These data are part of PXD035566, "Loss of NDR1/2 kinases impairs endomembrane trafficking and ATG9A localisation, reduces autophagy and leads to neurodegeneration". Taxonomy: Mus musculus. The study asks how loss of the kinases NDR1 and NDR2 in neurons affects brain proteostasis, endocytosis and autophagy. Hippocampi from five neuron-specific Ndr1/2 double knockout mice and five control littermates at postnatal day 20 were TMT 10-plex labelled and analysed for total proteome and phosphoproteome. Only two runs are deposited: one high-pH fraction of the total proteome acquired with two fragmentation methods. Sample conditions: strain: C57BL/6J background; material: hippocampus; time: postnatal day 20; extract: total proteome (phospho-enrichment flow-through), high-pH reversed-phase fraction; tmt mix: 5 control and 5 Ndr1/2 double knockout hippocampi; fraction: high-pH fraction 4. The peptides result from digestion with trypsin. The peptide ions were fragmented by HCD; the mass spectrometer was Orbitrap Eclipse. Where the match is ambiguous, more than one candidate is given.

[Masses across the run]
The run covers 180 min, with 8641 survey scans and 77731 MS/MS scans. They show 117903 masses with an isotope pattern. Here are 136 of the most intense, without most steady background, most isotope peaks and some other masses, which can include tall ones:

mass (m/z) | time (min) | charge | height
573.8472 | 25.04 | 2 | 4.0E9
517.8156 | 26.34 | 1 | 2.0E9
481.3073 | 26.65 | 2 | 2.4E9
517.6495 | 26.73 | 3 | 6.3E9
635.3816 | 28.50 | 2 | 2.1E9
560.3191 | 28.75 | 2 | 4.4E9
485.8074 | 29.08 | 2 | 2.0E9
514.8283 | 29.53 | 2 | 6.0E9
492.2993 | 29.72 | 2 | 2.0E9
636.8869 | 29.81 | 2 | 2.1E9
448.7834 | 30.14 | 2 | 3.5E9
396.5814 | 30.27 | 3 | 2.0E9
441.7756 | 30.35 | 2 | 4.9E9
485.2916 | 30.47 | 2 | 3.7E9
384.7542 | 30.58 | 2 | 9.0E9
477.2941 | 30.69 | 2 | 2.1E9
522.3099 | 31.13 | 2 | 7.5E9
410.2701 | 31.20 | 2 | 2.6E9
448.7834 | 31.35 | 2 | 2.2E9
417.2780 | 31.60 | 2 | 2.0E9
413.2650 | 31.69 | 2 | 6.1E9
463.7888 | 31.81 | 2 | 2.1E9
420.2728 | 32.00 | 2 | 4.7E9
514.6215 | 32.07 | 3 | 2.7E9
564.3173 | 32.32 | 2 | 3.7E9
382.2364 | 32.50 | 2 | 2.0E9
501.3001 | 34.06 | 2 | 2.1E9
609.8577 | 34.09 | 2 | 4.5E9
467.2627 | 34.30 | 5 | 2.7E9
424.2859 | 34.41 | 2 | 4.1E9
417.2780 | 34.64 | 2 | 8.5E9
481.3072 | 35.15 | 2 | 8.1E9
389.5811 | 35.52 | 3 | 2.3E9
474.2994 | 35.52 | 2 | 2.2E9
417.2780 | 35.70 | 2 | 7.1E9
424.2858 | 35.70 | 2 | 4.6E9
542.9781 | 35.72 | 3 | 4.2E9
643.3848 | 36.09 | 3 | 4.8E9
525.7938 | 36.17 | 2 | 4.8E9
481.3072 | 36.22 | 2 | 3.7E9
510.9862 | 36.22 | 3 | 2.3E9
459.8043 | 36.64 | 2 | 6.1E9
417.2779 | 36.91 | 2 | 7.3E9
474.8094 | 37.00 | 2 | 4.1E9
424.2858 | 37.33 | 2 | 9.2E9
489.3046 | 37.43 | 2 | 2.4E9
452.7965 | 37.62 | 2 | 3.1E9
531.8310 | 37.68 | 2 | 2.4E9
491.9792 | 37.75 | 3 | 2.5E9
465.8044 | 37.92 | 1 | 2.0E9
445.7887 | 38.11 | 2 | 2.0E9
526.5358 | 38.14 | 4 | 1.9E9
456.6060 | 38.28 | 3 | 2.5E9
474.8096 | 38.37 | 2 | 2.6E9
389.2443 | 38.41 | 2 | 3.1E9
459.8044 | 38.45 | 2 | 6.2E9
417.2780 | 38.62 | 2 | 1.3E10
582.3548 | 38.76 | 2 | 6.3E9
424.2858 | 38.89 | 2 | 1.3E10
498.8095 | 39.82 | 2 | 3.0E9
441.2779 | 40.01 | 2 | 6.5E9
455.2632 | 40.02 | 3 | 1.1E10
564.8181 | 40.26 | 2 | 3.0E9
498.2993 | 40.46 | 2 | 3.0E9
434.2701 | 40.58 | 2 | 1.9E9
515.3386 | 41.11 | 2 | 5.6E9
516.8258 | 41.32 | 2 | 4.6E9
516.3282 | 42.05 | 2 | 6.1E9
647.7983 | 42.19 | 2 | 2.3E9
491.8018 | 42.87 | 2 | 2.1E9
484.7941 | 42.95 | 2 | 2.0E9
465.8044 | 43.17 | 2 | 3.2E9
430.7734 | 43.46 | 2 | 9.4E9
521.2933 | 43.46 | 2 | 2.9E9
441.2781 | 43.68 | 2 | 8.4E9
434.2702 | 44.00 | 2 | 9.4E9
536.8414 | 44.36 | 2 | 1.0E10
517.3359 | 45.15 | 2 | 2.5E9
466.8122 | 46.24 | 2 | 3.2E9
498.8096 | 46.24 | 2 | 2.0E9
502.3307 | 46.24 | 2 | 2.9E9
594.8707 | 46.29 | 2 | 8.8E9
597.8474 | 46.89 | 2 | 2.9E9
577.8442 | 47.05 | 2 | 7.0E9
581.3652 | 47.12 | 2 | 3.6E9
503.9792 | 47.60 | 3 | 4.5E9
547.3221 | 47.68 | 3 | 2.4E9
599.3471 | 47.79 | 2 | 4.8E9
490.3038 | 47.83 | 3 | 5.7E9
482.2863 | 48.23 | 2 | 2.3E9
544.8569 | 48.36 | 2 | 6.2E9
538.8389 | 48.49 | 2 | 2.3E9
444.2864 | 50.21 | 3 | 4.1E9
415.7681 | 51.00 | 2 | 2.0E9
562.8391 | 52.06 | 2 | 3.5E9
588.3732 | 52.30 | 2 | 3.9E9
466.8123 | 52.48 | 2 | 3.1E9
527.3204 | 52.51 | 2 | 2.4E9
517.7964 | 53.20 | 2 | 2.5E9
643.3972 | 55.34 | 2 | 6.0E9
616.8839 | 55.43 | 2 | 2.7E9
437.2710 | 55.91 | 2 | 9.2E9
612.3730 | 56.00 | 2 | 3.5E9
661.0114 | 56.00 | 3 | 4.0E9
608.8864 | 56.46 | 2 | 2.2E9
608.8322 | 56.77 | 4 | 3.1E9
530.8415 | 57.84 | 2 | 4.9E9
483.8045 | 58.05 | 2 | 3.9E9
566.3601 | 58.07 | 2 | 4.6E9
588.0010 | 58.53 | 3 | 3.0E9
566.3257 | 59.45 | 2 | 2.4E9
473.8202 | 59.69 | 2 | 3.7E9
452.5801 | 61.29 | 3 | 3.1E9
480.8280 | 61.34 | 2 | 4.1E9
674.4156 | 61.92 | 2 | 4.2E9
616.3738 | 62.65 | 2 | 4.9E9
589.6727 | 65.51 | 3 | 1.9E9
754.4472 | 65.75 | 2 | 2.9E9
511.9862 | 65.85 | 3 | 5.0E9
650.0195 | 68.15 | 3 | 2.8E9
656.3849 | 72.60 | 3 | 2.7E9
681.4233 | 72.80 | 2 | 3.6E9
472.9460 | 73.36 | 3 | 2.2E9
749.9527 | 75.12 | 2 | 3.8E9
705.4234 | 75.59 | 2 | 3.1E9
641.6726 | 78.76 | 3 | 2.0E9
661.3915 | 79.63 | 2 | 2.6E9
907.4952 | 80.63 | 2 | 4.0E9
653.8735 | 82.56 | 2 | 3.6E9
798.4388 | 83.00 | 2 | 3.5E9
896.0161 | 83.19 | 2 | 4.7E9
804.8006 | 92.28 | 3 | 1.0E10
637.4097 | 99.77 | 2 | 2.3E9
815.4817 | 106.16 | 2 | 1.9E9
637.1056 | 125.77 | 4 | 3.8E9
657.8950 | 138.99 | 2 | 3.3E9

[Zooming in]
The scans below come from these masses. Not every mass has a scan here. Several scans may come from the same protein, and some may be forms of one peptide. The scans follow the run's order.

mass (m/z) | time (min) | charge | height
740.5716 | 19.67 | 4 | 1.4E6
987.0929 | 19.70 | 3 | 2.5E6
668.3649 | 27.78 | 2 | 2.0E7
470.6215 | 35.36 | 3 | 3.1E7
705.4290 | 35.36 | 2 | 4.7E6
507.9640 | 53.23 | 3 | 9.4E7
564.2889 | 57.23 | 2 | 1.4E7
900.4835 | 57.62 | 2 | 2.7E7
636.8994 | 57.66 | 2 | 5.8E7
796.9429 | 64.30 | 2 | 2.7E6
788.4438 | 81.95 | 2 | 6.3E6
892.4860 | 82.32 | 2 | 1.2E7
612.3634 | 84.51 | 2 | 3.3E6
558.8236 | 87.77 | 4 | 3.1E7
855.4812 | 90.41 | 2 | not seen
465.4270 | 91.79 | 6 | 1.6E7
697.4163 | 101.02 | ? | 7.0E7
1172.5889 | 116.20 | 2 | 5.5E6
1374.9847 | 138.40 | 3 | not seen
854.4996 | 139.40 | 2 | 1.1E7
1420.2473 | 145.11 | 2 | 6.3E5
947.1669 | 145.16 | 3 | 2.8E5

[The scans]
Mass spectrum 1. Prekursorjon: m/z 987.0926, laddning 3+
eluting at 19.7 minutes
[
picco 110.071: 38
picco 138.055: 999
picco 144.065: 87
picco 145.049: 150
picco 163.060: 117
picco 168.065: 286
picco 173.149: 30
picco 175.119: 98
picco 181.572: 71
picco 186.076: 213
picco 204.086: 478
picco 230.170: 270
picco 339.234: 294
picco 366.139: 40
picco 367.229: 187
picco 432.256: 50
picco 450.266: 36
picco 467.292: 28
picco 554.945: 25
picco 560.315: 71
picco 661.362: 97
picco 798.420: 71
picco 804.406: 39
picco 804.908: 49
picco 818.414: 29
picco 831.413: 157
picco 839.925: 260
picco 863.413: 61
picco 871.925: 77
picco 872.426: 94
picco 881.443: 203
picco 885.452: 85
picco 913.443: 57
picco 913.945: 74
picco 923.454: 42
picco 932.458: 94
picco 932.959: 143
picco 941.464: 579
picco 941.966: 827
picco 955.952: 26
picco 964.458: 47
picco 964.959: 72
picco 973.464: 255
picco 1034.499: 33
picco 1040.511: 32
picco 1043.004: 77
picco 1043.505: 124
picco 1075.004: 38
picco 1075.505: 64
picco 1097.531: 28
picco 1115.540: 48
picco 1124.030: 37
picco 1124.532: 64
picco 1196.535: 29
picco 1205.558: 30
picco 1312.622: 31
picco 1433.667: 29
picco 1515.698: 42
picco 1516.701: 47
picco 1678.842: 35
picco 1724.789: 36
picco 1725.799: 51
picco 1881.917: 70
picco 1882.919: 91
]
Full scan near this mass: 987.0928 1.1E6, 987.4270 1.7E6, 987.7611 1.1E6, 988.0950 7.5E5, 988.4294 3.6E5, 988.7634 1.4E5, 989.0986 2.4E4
Peaks accounted for:
  138.055 HexNAc fragment oxonium
  204.086 HexNAc oxonium
  339.234 a1
  168.065 HexNAc-2H2O oxonium
  230.170 whole tag
  973.464 Y1(2+)
  186.076 HexNAc-H2O oxonium
  367.229 b1
  175.119 y1
  661.362 y6
  872.426 Y0(2+) isotope
  144.065 HexNAc fragment oxonium
  885.452 y8
  871.925 Y0(2+)
  560.315 y5
  798.420 y7
  1075.505 Y2(2+) isotope
  432.256 y4
  1115.540 y10
  366.139 HexHexNAc oxonium
  110.071 H immonium
  1075.004 Y2(2+)
  450.266 b2-CH4SO
  1312.622 y12-CH4SO
  1097.531 y10-H2O
Proposed sequence: [+229.1629]-HM[+15.9949]N[+1216.4229]ETSHTQGSLR (prob. 90%)

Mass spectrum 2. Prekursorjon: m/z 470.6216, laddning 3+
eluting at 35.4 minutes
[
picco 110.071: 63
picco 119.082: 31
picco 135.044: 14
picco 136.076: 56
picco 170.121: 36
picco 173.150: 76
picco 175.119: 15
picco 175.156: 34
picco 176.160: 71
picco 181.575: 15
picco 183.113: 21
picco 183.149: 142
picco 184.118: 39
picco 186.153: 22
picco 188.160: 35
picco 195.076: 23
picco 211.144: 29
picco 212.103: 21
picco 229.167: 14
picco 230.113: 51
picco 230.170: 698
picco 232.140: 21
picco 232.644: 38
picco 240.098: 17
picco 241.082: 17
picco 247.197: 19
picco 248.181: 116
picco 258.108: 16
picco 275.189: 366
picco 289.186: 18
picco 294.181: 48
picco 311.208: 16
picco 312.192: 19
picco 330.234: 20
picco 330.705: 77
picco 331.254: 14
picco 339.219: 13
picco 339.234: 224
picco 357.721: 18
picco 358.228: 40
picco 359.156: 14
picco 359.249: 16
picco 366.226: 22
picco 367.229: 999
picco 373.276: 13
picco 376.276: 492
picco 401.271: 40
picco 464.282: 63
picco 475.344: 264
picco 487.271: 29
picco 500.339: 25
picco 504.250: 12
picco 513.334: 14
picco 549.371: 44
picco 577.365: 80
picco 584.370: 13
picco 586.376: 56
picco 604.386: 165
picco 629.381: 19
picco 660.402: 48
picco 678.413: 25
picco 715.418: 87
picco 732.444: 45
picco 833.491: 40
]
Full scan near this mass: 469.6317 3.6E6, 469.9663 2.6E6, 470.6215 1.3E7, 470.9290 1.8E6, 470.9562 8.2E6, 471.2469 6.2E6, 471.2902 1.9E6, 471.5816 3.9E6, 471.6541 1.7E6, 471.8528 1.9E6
Peaks accounted for:
  367.229 b1
  230.170 whole tag
  376.276 y1
  475.344 y2
  339.234 a1
  604.386 y3
  183.149 internal PL-CO
  715.418 y4-NH3
  577.365 b3
  330.705 b4-H2O(2+)
  464.282 b2
  110.071 H immonium
  586.376 y3-H2O
  230.113 internal TQ
  660.402 b4-H2O
  294.181 y3-NH3(2+)
  732.444 y4
  549.371 a3
  833.491 y5
  184.118 b1(2+)
  232.644 b2(2+)
  211.144 internal PL
  678.413 b4
  212.103 internal TQ-H2O
  312.192 internal PLT
  289.186 b3(2+)
  357.721 y4-H2O(2+)
  240.098 internal QE-H2O
  258.108 internal QE
  359.249 y1-NH3
  359.156 internal TQE
Proposed sequence: [+229.1629]-HPLTQEVK[+229.1629] (prob. 99%)

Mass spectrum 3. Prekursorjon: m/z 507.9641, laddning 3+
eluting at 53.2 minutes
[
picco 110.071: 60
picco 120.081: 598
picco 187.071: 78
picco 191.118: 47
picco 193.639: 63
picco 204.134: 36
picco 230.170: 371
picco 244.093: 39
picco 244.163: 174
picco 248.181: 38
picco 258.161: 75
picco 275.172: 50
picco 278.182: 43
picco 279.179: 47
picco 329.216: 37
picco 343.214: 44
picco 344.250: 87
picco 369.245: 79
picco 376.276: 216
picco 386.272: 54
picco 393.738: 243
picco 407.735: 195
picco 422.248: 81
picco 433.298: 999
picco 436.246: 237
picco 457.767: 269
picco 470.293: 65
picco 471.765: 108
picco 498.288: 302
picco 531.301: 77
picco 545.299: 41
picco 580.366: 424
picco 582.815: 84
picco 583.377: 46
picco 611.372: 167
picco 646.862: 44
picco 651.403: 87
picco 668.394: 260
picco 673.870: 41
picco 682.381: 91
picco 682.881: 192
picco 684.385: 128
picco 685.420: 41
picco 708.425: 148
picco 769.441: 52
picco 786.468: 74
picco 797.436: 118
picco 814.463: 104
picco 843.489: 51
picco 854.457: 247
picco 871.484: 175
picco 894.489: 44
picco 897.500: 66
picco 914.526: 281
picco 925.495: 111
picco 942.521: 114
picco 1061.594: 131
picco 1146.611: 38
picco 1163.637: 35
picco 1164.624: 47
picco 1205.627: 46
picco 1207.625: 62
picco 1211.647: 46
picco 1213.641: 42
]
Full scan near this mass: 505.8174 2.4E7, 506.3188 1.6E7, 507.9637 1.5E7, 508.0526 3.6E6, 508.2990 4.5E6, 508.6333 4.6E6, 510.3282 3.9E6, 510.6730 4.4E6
Peaks accounted for:
  433.298 y2
  120.081 F immonium
  580.366 y3
  230.170 whole tag
  498.288 b2-NH3
  914.526 a7
  668.394 b4-NH3
  854.457 b6-NH3
  436.246 b6(2+)
  376.276 y1
  407.735 b5(2+)
  871.484 b6
  611.372 b3-NH3
  708.425 y5
  797.436 b5-NH3
  942.521 b7
  925.495 b7-NH3
  471.765 b7(2+)
  814.463 b5
  651.403 y4
  187.071 internal GE
  258.161 b2(2+)
  786.468 a5
  193.639 b1(2+)
  386.272 b1
  843.489 a6
  343.214 b4(2+)
  894.489 y7
  685.420 b4
  545.299 b8(2+)
  244.093 internal GEG
  1146.611 b9
Proposed sequence: [+229.1629]-RELGEGAFGK[+229.1629] (prob. 99%)

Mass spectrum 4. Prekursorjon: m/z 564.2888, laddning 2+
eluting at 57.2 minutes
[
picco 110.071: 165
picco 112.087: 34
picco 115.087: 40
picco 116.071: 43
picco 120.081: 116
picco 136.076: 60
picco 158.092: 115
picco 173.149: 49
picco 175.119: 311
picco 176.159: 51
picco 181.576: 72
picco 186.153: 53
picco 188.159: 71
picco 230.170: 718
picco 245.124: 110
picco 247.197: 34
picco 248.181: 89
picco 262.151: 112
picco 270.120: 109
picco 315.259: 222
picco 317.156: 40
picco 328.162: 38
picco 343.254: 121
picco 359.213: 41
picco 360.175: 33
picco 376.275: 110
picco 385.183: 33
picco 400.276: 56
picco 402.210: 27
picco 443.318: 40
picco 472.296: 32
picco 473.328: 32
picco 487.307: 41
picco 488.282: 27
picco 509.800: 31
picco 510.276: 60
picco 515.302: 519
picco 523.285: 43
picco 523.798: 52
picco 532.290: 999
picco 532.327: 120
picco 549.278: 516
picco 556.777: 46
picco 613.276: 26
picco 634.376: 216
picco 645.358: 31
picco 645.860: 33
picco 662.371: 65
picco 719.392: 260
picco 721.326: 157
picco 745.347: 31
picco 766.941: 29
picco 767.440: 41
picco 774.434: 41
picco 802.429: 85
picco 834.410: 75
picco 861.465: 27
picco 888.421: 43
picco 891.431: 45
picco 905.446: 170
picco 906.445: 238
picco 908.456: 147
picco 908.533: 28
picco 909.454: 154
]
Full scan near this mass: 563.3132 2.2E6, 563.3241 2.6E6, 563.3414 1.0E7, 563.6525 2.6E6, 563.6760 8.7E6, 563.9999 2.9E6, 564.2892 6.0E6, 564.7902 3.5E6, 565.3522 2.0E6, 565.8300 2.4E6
Peaks accounted for:
  532.290 prec-CH4SO(2+)
  230.170 whole tag
  515.302 b3
  549.278 y5-CH4SO
  175.119 y1
  719.392 b5
  315.259 a1
  634.376 a4
  721.326 y7-CH4SO
  343.254 b1
  120.081 F immonium
  158.092 y1-NH3
  262.151 y2
  245.124 y2-NH3
  802.429 b6-CH4SO
  662.371 b4
  400.276 b2
  487.307 a3
  112.087 R-NH3 immonium
  402.210 y4-CH4SO
  613.276 y5
Proposed sequence: [+229.1629]-IGDFGM[+15.9949]SR (prob. 99%)

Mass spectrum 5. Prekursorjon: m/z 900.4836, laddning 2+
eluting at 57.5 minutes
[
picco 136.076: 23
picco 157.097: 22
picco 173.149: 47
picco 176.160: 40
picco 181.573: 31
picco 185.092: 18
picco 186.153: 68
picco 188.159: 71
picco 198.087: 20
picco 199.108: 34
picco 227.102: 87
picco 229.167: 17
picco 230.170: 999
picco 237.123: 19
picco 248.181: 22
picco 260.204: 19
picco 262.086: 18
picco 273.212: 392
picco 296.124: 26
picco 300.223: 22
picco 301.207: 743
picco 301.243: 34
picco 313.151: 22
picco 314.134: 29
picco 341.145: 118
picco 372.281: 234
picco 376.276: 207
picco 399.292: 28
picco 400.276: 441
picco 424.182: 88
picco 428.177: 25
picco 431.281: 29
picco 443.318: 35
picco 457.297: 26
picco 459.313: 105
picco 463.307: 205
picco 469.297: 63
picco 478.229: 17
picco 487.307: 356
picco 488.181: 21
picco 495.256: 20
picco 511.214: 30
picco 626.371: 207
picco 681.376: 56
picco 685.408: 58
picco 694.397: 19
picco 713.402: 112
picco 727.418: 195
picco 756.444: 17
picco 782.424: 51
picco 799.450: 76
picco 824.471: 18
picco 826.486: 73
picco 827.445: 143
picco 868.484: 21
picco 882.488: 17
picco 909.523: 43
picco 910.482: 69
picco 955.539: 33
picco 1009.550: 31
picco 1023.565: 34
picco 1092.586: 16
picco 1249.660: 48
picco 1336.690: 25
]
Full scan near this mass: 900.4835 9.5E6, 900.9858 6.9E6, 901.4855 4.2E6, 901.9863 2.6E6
Peaks accounted for:
  230.170 whole tag
  301.207 b1
  400.276 b2
  273.212 a1
  487.307 b3
  372.281 a2
  376.276 y1
  626.371 y3
  463.307 y2
  727.418 y4
  827.445 b6
  341.145 internal PEN
  713.402 b5
  459.313 a3
  227.102 internal PE
  799.450 a6
  826.486 y5
  910.482 b7-CH4SO
  469.297 b3-H2O
  685.408 a5
  1249.660 y9-CH4SO
  909.523 y6-CH4SO
  1023.565 y7-CH4SO
  199.108 internal PE-CO
  1009.550 b8-CH4SO
  314.134 internal SPE
  296.124 internal SPE-H2O
  428.177 internal SPEN
  1336.690 y10-CH4SO
  136.076 Y immonium
  157.097 internal SP-CO
  868.484 prec-CH4SO(2+)
  488.181 internal PENM[+15.9949]
  262.086 internal NM[+15.9949]
  185.092 internal SP
Proposed sequence: [+229.1629]-AVSPENM[+15.9949]VTYSK[+229.1629] (prob. 99%)

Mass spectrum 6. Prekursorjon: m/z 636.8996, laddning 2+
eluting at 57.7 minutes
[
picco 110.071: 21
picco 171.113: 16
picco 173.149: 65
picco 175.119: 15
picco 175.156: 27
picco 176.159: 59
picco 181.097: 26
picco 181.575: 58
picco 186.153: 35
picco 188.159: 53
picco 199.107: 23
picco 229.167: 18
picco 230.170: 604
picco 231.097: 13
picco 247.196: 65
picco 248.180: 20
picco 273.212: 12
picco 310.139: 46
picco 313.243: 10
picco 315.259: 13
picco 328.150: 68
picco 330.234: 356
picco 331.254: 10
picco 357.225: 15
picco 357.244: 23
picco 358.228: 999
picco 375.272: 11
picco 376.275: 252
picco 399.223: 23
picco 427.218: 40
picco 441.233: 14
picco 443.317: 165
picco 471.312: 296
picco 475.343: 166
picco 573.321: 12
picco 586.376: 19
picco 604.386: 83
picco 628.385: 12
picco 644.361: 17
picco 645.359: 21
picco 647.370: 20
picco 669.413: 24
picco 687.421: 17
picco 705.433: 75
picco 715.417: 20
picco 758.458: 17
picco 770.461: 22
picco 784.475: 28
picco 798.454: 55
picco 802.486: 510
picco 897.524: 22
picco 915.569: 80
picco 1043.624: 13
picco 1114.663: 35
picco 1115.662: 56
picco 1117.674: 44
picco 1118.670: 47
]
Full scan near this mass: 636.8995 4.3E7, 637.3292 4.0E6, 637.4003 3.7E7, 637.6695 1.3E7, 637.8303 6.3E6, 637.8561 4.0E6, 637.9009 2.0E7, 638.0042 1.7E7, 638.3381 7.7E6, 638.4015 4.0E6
Peaks accounted for:
  358.228 b1
  230.170 whole tag
  802.486 y5
  330.234 a1
  471.312 b2
  376.275 y1
  475.343 y2
  443.317 a2
  604.386 y3
  915.569 y6
  705.433 y4
  328.150 internal PTE
  798.454 b5
  310.139 internal PTE-H2O
  427.218 internal PTEV
  784.475 y5-H2O
  181.097 internal PT-H2O
  669.413 b4
  199.107 internal PT
  770.461 a5
  897.524 b6
  586.376 y3-H2O
  687.421 y4-H2O
  171.113 internal PT-CO
  441.233 internal IPTE
  231.097 internal TE
  628.385 prec-NH3(2+)
Proposed sequence: [+229.1629]-QIPTEVK[+229.1629] (prob. 99%)

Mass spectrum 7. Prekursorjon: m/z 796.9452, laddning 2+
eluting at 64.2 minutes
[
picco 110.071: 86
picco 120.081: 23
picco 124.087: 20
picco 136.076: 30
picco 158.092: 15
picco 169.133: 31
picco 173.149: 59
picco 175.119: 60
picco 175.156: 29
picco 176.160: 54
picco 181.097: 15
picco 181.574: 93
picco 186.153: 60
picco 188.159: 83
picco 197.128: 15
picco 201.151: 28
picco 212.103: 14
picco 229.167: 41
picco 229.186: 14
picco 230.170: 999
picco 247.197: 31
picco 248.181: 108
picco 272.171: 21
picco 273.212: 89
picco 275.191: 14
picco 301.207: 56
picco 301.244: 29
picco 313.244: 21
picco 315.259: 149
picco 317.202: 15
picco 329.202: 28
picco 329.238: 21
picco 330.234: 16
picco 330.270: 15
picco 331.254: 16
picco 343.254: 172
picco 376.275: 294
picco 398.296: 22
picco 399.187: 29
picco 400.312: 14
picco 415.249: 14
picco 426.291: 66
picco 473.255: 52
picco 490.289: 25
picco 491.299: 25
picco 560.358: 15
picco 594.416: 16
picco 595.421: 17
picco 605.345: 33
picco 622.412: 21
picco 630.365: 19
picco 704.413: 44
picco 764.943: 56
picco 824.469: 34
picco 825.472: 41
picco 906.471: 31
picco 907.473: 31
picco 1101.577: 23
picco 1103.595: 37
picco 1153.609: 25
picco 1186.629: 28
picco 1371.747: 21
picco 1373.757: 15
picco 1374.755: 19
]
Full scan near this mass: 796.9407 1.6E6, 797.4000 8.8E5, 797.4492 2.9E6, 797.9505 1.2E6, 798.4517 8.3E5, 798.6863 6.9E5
Peaks accounted for:
  230.170 whole tag
  376.275 y1
  343.254 b1
  315.259 a1
  426.291 b2-CH4SO
  704.413 y4
  825.472 b6-CH4SO isotope
  824.469 b6-CH4SO
  605.345 y3
  907.473 y6 isotope
  906.471 y6
  399.187 internal PVSD
  491.299 y2
  490.289 b2
  1101.577 b8
  622.412 b4-CH4SO
Proposed sequence: [+229.1629]-LM[+15.9949]PVSDVNDK[+229.1629] via the M+1 peak (prob. 99%)

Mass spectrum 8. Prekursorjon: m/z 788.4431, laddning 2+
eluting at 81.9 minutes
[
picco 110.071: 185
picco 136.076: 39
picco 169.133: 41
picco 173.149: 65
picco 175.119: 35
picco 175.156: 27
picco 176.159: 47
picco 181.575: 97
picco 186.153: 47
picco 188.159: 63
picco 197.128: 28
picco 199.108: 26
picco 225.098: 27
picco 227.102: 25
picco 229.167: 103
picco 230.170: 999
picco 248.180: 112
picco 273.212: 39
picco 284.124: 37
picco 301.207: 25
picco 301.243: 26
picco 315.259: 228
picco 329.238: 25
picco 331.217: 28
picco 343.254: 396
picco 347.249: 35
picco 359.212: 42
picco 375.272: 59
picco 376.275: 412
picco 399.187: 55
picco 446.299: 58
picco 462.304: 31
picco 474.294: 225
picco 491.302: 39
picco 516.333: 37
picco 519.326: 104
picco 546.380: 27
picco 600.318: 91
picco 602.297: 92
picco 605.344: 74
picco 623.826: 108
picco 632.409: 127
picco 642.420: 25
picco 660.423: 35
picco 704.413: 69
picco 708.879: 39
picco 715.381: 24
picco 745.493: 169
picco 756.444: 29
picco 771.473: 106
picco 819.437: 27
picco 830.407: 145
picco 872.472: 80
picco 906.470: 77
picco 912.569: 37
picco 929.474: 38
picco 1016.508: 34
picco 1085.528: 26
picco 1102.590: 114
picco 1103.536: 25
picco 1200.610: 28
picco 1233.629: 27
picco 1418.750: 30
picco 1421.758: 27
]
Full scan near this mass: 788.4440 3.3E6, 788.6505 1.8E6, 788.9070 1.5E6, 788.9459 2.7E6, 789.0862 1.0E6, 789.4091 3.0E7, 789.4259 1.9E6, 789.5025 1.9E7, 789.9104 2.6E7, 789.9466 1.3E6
Peaks accounted for:
  230.170 whole tag
  376.275 y1
  343.254 b1
  315.259 a1
  474.294 b2
  1102.590 y8
  872.472 b6
  906.470 y6
  605.344 y3
  704.413 y4
  446.299 a2
  399.187 internal PVSD
  491.302 y2
  1200.610 b9
  1233.629 y9
  819.437 y5
Proposed sequence: [+229.1629]-LMPVSDVNDK[+229.1629] (prob. 99%)

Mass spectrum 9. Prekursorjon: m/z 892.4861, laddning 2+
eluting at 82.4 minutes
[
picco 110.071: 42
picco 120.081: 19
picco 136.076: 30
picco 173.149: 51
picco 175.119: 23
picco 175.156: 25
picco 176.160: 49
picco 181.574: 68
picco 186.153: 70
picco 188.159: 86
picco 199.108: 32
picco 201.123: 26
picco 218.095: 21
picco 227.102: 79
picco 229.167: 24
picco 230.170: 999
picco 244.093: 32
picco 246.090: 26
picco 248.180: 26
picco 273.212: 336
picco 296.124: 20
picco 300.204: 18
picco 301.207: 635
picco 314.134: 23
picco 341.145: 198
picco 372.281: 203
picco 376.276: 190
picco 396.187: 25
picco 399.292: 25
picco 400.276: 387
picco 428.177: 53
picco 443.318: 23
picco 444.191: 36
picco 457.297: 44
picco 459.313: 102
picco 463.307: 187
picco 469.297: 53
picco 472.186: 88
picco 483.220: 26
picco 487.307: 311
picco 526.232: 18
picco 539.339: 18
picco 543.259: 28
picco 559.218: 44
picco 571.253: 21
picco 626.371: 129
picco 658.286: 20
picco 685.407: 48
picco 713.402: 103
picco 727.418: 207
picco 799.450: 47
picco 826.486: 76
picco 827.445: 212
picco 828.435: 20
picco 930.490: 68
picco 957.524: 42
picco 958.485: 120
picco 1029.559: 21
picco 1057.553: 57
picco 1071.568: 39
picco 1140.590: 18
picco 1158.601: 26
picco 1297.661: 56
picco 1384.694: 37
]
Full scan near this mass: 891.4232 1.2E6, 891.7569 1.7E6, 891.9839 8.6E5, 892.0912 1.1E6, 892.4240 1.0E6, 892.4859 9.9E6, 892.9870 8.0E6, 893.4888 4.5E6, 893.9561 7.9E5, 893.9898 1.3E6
Compared with scan 5, this peptide measures about 16.00 Da lighter. Recurring here: scan 5's b3, b5, b6, y1, y2, y3, y4 and y5.
Peaks accounted for:
  230.170 whole tag
  301.207 b1
  400.276 b2
  273.212 a1
  487.307 b3
  827.445 b6
  727.418 y4
  372.281 a2
  341.145 internal PEN
  376.276 y1
  463.307 y2
  626.371 y3
  958.485 b7
  713.402 b5
  459.313 a3
  472.186 internal PENM
  227.102 internal PE
  826.486 y5
  930.490 a7
  1057.553 b8
  1297.661 y9
  469.297 b3-H2O
  428.177 internal SPEN
  685.407 a5
  799.450 a6
  957.524 y6
  1071.568 y7
  1384.694 y10
  244.093 internal EN
  199.108 internal PE-CO
  136.076 Y immonium
  1158.601 b9
  201.123 internal VT
  246.090 internal NM
  314.134 internal SPE
  571.253 internal PENMV
  218.095 internal NM-CO
  1029.559 a8
  296.124 internal SPE-H2O
  1140.590 b9-H2O
Proposed sequence: [+229.1629]-AVSPENMVTYSK[+229.1629] (prob. 99%)

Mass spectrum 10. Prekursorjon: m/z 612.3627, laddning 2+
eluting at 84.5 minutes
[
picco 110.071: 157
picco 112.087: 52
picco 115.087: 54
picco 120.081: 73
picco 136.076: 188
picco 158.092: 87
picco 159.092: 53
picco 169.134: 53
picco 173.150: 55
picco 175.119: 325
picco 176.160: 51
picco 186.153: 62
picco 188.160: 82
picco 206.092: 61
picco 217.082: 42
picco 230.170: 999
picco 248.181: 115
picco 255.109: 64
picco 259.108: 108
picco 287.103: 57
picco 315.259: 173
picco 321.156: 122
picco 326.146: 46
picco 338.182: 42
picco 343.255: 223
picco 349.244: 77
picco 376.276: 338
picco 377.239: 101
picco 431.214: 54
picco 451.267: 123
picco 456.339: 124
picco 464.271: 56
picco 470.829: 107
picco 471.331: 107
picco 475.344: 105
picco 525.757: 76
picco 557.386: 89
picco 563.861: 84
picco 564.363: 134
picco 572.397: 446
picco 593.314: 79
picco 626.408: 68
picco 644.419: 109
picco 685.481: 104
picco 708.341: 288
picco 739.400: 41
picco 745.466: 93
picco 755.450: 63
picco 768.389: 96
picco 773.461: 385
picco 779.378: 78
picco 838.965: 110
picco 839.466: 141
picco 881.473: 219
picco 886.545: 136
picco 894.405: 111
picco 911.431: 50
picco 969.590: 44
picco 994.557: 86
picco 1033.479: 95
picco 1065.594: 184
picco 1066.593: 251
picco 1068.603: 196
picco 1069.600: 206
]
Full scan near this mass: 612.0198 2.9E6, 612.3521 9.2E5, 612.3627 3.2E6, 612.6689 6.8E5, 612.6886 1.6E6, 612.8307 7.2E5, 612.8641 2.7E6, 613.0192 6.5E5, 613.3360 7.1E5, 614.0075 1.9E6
Peaks accounted for:
  230.170 whole tag
  773.461 b5
  175.119 y1
  343.255 b1
  881.473 y7
  136.076 Y immonium
  315.259 a1
  886.545 b6
  456.339 b2
  451.267 y3
  321.156 y2-NH3
  644.419 b4
  768.389 y6
  745.466 a5
  557.386 b3
  158.092 y1-NH3
  626.408 b4-H2O
  755.450 b5-H2O
  431.214 internal ITSE
  112.087 R-NH3 immonium
  338.182 y2
Proposed sequence: [+229.1629]-IITSELYR (prob. 99%)
Probably co-isolated: [+229.1629]-FSEDADRVLPVK[+229.1629], charge 3, m/z 612.02; its peaks: y1 376.276, b2 464.271, y2 475.344, y3 572.397, b3 593.314, y4 685.481, b4 708.341, b5 779.378, b6 894.405

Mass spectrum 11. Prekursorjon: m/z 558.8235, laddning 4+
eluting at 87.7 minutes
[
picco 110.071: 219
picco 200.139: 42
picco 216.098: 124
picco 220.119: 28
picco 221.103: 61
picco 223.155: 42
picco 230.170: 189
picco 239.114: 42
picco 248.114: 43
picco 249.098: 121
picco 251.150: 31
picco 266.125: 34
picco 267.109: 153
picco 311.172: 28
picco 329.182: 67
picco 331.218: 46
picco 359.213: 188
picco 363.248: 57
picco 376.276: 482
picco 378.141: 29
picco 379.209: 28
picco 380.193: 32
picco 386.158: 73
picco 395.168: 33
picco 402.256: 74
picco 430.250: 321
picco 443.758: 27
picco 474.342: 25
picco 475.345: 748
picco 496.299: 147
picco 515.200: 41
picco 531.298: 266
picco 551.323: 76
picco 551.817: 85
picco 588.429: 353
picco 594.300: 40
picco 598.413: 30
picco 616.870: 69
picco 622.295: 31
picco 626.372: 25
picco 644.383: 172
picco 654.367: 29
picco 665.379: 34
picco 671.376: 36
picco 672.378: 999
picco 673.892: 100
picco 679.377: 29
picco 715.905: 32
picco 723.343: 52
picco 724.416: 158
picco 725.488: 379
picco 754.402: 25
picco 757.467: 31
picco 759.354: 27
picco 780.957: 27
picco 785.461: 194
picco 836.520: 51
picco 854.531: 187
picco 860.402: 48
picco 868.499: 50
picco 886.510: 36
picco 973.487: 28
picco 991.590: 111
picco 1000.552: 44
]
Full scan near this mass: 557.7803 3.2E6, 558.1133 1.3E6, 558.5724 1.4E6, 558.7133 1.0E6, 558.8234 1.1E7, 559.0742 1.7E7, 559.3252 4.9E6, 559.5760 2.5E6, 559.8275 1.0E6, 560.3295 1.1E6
Peaks accounted for:
  672.378 b4
  475.345 y2
  376.276 y1
  725.488 y4
  588.429 y3
  430.250 b2
  531.298 a3
  110.071 H immonium
  785.461 b5
  230.170 whole tag
  359.213 b1
  854.531 y5
  644.383 a4
  724.416 y10(2+)
  267.109 internal HE
  496.299 y6(2+)
  216.098 internal TN
  249.098 internal HE-H2O
  991.590 y6
  673.892 y9(2+)
  551.817 y7-NH3(2+)
  551.323 y7-H2O(2+)
  402.256 a2
  616.870 y8(2+)
  329.182 internal LTN
  363.248 y4(2+)
  836.520 y5-H2O
  868.499 b6-H2O
  331.218 a1
  1000.552 b7
  239.114 internal HE-CO
  223.155 internal HI-CO
  886.510 b6
  665.379 y9-NH3(2+)
  266.125 internal QH
  395.168 internal QHE
  380.193 internal EHI
  715.905 y10-NH3(2+)
  757.467 a5
  251.150 internal HI
  654.367 b4-H2O
  379.209 internal LQH
  311.172 internal LTN-H2O
  780.957 y11(2+)
  754.402 b11(2+)
Proposed sequence: [+229.1629]-EAELLTNLQHEHIVK[+229.1629] (prob. 99%)

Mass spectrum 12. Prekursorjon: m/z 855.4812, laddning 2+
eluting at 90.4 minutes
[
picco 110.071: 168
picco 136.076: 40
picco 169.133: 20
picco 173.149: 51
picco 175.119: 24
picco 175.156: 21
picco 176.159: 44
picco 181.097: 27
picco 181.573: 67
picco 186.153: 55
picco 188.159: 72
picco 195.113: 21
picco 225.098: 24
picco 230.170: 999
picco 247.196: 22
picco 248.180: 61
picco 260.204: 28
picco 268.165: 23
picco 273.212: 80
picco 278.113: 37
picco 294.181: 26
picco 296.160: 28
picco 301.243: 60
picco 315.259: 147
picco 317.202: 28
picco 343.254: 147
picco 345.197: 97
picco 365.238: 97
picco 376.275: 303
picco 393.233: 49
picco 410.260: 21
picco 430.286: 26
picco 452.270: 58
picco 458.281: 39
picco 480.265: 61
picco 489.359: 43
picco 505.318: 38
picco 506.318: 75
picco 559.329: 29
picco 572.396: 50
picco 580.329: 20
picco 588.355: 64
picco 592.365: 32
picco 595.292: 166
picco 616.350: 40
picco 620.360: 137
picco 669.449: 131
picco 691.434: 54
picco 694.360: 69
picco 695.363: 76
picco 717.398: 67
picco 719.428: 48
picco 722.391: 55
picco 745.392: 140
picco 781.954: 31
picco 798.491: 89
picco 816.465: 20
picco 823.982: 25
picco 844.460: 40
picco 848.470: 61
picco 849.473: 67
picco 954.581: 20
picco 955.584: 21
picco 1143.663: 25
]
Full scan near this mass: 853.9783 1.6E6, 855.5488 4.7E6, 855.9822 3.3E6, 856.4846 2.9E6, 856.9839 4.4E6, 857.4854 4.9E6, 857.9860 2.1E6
Peaks accounted for:
  230.170 whole tag
  376.275 y1
  343.254 b1
  315.259 a1
  620.360 b3
  798.491 y5-CH4SO
  506.318 b2
  588.355 y3-CH4SO
  848.470 b5
  691.434 a4
  719.428 b4
  136.076 Y immonium
  505.318 y2
  592.365 a3
Proposed sequence: [+229.1629]-IYNVEPLM[+15.9949]EK[+229.1629] (prob. 99%)

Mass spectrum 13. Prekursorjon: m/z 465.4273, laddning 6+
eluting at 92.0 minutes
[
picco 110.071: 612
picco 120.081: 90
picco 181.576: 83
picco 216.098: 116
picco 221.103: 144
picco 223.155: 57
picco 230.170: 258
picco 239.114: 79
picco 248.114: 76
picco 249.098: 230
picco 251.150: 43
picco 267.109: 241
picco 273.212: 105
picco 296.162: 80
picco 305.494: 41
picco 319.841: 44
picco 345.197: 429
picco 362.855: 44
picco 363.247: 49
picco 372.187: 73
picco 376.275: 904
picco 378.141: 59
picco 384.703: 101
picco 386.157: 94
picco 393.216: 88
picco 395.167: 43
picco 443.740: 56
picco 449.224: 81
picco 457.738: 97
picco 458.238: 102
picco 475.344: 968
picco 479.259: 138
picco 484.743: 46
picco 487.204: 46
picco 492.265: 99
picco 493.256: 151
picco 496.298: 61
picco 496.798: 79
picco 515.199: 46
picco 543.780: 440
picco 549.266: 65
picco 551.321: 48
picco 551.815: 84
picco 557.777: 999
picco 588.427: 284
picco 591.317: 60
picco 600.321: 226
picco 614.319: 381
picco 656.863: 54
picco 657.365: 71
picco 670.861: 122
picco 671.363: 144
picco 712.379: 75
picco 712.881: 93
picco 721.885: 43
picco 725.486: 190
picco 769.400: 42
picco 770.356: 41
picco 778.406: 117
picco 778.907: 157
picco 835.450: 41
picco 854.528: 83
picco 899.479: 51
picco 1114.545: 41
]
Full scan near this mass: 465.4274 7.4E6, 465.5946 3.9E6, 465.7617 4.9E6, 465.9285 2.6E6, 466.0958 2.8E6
Against scan 11, the neutral mass is about 555.26 Da heavier. Recurring here: that scan's y1, y2, y3, y4, y4(2+), y5 and y6(2+).
Peaks accounted for:
  557.777 b7(2+)
  475.344 y2
  376.275 y1
  110.071 H immonium
  345.197 b1
  614.319 b8(2+)
  588.427 y3
  230.170 whole tag
  267.109 internal HE
  249.098 internal HE-H2O
  725.486 y4
  778.907 b11(2+) isotope
  493.256 b6(2+)
  671.363 b9(2+) isotope
  479.259 internal EHIV
  670.861 b9(2+)
  778.406 b11(2+)
  216.098 internal TN
  458.238 b5(2+) isotope
  384.703 b4-NH3(2+)
  492.265 b2
  457.738 b5(2+)
  712.881 b10-H2O(2+) isotope
  120.081 F immonium
  393.216 b4(2+)
  551.815 y7-NH3(2+)
  854.528 y5
  449.224 b5-NH3(2+)
  239.114 internal HE-CO
  712.379 b10-H2O(2+)
  372.187 b7(3+)
  549.266 b7-NH3(2+)
  496.298 y6(2+)
  223.155 internal HI-CO
  363.247 y4(2+)
  551.321 y7-H2O(2+)
  484.743 b6-NH3(2+)
  251.150 internal HI
  395.167 internal QHE
  769.400 b11-H2O(2+)
  1114.545 b7
  305.494 b5(3+)
Proposed sequence: [+229.1629]-DFHREAELLTNLQHEHIVK[+229.1629] (prob. 99%)

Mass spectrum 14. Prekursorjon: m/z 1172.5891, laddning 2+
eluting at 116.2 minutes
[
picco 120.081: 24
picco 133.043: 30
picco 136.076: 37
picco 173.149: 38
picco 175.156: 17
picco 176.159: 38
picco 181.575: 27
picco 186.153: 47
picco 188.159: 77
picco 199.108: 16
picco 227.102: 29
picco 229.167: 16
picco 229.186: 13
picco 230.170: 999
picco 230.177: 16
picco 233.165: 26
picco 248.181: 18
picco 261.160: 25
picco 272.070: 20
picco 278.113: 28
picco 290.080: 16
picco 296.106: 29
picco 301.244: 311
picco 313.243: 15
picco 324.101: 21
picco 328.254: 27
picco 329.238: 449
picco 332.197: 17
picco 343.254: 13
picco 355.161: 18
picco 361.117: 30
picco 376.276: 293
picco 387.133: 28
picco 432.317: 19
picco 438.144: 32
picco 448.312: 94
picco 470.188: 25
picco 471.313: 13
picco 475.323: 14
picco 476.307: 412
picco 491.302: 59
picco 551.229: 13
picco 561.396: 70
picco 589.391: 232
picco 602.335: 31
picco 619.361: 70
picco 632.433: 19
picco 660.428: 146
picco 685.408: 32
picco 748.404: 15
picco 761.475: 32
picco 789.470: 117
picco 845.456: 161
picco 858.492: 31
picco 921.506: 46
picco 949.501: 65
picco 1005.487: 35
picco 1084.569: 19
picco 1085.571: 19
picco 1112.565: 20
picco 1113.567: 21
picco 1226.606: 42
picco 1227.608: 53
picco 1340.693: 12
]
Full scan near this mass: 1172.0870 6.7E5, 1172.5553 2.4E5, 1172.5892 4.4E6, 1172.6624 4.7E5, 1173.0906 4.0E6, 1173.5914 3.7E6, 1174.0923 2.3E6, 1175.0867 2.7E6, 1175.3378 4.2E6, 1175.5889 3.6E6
Peaks accounted for:
  230.170 whole tag
  329.238 b1
  476.307 b2
  301.244 a1
  376.276 y1
  589.391 b3
  845.456 y5
  660.428 b4
  789.470 b5
  448.312 a2
  619.361 y3
  561.396 a3
  949.501 b6
  491.302 y2
  1227.608 b8 isotope
  921.506 a6
  1226.606 b8
  136.076 Y immonium
  1005.487 y6
  761.475 a5
  438.144 internal C[+57.0215]YN
  602.335 y3-NH3
  361.117 internal AEC[+57.0215]
  133.043 C(cam) immonium
  227.102 internal PE
  296.106 internal C[+57.0215]Y-CO
  387.133 internal C[+57.0215]PE
  278.113 internal YN
  233.165 internal FL-CO
  261.160 internal FL
  470.188 internal PEQD
  120.081 F immonium
  1113.567 b7 isotope
  324.101 internal C[+57.0215]Y
  1112.565 b7
  272.070 internal EC[+57.0215]-H2O
  1085.571 a7 isotope
  632.433 a4
  1084.569 a7
  355.161 internal PEQ
  332.197 internal FLA
  290.080 internal EC[+57.0215]
  199.108 internal PE-CO
  748.404 y4
  551.229 internal C[+57.0215]YNL
Proposed sequence: [+229.1629]-VFLAEC[+57.0215]YNLC[+57.0215]PEQDK[+229.1629] (prob. 99%)

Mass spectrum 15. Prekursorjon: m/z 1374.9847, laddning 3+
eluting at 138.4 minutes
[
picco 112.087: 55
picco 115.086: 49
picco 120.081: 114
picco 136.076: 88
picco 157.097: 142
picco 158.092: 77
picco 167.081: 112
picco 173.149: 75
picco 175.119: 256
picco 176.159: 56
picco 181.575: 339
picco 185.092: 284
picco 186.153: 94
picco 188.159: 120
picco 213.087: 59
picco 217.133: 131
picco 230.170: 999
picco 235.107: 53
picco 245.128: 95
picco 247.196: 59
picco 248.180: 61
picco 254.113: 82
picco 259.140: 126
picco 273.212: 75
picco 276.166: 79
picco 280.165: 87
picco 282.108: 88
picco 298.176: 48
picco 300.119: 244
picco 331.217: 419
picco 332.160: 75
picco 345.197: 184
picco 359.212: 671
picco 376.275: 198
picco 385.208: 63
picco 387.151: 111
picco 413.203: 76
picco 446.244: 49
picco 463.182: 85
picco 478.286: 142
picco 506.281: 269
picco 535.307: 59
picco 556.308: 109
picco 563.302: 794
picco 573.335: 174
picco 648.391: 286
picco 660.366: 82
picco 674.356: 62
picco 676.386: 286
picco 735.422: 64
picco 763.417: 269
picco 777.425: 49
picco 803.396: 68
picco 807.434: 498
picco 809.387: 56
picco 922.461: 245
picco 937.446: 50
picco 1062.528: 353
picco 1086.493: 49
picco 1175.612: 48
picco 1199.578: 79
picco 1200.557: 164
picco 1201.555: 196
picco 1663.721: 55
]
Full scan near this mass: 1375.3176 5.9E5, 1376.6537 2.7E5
Peaks accounted for:
  230.170 whole tag
  563.302 b3
  359.212 b1
  807.434 y7
  331.217 a1
  1062.528 b8
  676.386 b4
  648.391 a4
  185.092 internal SP
  506.281 b2
  763.417 b5
  175.119 y1
  922.461 y8
  300.119 internal PSD
  1201.555 y10 isotope
  573.335 y5
  1200.557 y10
  157.097 internal SP-CO
  478.286 a2
  217.133 internal PF-CO
  259.140 y2-NH3
  120.081 F immonium
  167.081 internal SP-H2O
  387.151 internal SPSD
  556.308 y5-NH3
  245.128 internal PF
  136.076 Y immonium
  282.108 internal PSD-H2O
  280.165 internal ISP-H2O
  463.182 internal PSYD
  660.366 y6
  276.166 y2
  158.092 y1-NH3
  413.203 internal PSDI
  332.160 internal PFS
  735.422 a5
  385.208 internal ISPS
  535.307 a3
  213.087 internal PD
  112.087 R-NH3 immonium
  235.107 internal FS
  1175.612 b9
  298.176 internal ISP
Proposed sequence: [+229.1629]-EFGISPSDIPFSQGGGSRPDLSPSYDYDDFSPSITR (prob. 90%)

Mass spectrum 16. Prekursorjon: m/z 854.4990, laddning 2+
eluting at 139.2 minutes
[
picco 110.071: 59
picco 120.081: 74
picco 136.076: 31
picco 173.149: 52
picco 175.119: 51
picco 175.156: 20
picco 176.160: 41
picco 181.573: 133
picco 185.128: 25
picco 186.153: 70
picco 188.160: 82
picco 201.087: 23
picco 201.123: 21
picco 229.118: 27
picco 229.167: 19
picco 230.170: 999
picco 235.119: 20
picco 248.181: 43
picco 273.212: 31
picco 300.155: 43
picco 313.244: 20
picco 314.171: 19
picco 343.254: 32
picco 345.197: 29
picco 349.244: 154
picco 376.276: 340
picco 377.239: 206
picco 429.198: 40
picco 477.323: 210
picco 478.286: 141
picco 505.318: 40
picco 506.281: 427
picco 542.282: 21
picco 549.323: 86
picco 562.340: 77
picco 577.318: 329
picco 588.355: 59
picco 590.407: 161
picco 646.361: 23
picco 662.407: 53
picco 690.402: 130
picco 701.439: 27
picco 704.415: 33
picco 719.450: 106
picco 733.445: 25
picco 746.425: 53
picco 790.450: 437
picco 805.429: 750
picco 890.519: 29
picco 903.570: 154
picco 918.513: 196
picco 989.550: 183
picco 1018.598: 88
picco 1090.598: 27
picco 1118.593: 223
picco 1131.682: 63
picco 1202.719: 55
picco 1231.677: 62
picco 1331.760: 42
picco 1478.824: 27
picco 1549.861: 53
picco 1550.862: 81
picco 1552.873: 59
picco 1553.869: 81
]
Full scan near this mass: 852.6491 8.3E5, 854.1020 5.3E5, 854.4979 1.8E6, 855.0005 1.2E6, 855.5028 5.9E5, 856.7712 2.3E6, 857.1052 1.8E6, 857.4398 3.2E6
Peaks accounted for:
  230.170 whole tag
  805.429 b5
  506.281 b2
  376.276 y1
  577.318 b3
  1118.593 b8
  477.323 y2
  377.239 b1
  918.513 b6
  989.550 b7
  590.407 y3
  349.244 a1
  903.570 y6
  478.286 a2
  690.402 b4
  719.450 y4
  1018.598 y7
  549.323 a3
  120.081 F immonium
  1131.682 y8
  1231.677 b9
  1202.719 y9
  662.407 a4
  300.155 internal ALD
  1331.760 y10
  429.198 internal EALD
  890.519 a6
  229.118 internal LD
  701.439 y4-H2O
  1090.598 a8
  185.128 internal AL
  201.087 internal EA
  201.123 internal LD-CO
  314.171 internal EAL
Proposed sequence: [+229.1629]-FEALDLAELTK[+229.1629] (prob. 99%)

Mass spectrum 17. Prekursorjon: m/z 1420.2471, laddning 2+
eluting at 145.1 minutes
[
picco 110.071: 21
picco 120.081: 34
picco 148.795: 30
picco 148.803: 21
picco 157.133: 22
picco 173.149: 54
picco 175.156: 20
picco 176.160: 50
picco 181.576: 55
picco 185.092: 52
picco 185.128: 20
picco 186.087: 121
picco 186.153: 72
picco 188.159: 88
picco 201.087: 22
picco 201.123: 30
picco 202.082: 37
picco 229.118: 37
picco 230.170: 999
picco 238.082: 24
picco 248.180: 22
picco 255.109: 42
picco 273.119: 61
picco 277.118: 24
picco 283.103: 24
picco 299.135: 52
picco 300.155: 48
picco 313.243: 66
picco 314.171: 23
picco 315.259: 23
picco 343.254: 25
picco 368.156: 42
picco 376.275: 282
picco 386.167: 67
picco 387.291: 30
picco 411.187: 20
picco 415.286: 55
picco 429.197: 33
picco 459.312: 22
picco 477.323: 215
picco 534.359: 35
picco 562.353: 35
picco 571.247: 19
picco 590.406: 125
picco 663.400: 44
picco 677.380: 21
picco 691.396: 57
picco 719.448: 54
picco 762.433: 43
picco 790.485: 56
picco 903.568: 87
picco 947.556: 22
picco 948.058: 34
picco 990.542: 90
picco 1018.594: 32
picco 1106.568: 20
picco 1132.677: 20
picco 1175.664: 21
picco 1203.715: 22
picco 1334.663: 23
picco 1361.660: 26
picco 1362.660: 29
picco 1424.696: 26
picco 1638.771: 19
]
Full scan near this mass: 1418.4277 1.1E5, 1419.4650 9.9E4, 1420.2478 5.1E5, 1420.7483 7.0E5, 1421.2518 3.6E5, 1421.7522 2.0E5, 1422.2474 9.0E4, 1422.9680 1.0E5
Compared with scan 16, this peptide measures about 1131.50 Da heavier. Recurring here: that scan's y1, y2, y3, y4, y6 and y7.
Peaks accounted for:
  230.170 whole tag
  376.275 y1
  477.323 y2
  590.406 y3
  903.568 y6
  386.167 b4
  273.119 internal ANS
  691.396 internal GK[+229.1629]FE
  790.485 y5
  719.448 y4
  299.135 b3
  185.092 b2
  300.155 internal ALD
  255.109 internal ANS-H2O
  368.156 b4-H2O
  562.353 internal GK[+229.1629]F
  120.081 F immonium
  429.197 internal EALD
  1018.594 y7
  1362.660 b11 isotope
  1361.660 b11
  314.171 internal EAL
  459.312 y2-H2O
  677.380 internal FDGK[+229.1629]
  571.247 b6
Proposed sequence: [+42.0106]-AANSQGNFDGK[+229.1629]FEALDLAELTK[+229.1629] (prob. 99%)

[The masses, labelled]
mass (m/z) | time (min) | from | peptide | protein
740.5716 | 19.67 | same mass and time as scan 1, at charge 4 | [+229.1629]-HM[+15.9949]N[+1216.4229]ETSHTQGSLR | Ntrk2
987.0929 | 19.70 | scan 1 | [+229.1629]-HM[+15.9949]N[+1216.4229]ETSHTQGSLR | Ntrk2
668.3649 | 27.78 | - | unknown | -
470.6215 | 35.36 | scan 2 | [+229.1629]-HPLTQEVK[+229.1629] | Mrps6
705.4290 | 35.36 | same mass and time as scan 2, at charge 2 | [+229.1629]-HPLTQEVK[+229.1629] | Mrps6
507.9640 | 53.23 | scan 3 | [+229.1629]-RELGEGAFGK[+229.1629] | Ntrk2 (or a close relative)
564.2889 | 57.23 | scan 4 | [+229.1629]-IGDFGM[+15.9949]SR | Ntrk2 (or a close relative)
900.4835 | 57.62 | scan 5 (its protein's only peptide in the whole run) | [+229.1629]-AVSPENM[+15.9949]VTYSK[+229.1629] | Cd200 (rests on one peptide)
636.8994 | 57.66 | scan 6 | [+229.1629]-QIPTEVK[+229.1629] | Fundc2
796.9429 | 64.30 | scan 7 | [+229.1629]-LM[+15.9949]PVSDVNDK[+229.1629] via the M+1 peak | Ppat
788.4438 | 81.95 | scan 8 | [+229.1629]-LMPVSDVNDK[+229.1629] | Ppat
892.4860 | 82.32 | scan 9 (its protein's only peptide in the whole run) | [+229.1629]-AVSPENMVTYSK[+229.1629] | Cd200 (rests on one peptide)
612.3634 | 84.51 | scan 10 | [+229.1629]-IITSELYR | Eif2b5
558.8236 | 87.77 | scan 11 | [+229.1629]-EAELLTNLQHEHIVK[+229.1629] | Ntrk2 (or a close relative)
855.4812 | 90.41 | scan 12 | [+229.1629]-IYNVEPLM[+15.9949]EK[+229.1629] | Wdr45
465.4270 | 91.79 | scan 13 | [+229.1629]-DFHREAELLTNLQHEHIVK[+229.1629] | Ntrk2
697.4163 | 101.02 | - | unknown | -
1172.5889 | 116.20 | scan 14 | [+229.1629]-VFLAEC[+57.0215]YNLC[+57.0215]PEQDK[+229.1629] | Ntrk2
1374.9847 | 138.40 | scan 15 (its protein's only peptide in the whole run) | [+229.1629]-EFGISPSDIPFSQGGGSRPDLSPSYDYDDFSPSITR | Kif2a (rests on one peptide)
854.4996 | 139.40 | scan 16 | [+229.1629]-FEALDLAELTK[+229.1629] | Fundc2
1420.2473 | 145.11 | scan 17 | [+42.0106]-AANSQGNFDGK[+229.1629]FEALDLAELTK[+229.1629] | Fundc2
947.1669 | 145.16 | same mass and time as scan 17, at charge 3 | [+42.0106]-AANSQGNFDGK[+229.1629]FEALDLAELTK[+229.1629] | Fundc2

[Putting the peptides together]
- Scans 1, 3, 4, 11, 13 and 14: 6 peptides of BDNF/NT-3 growth factors receptor (Ntrk2, P15209). These scans cover residues 239-251, 541-565, 583-601 and 691-698 of its 821 residues. 3 of the peptides could also come from a close relative.
- Scans 6, 16 and 17: 3 peptides of FUN14 domain-containing protein 2 (Fundc2, Q9D6K8). These scans cover residues 2-23 and 115-121 of its 151 residues.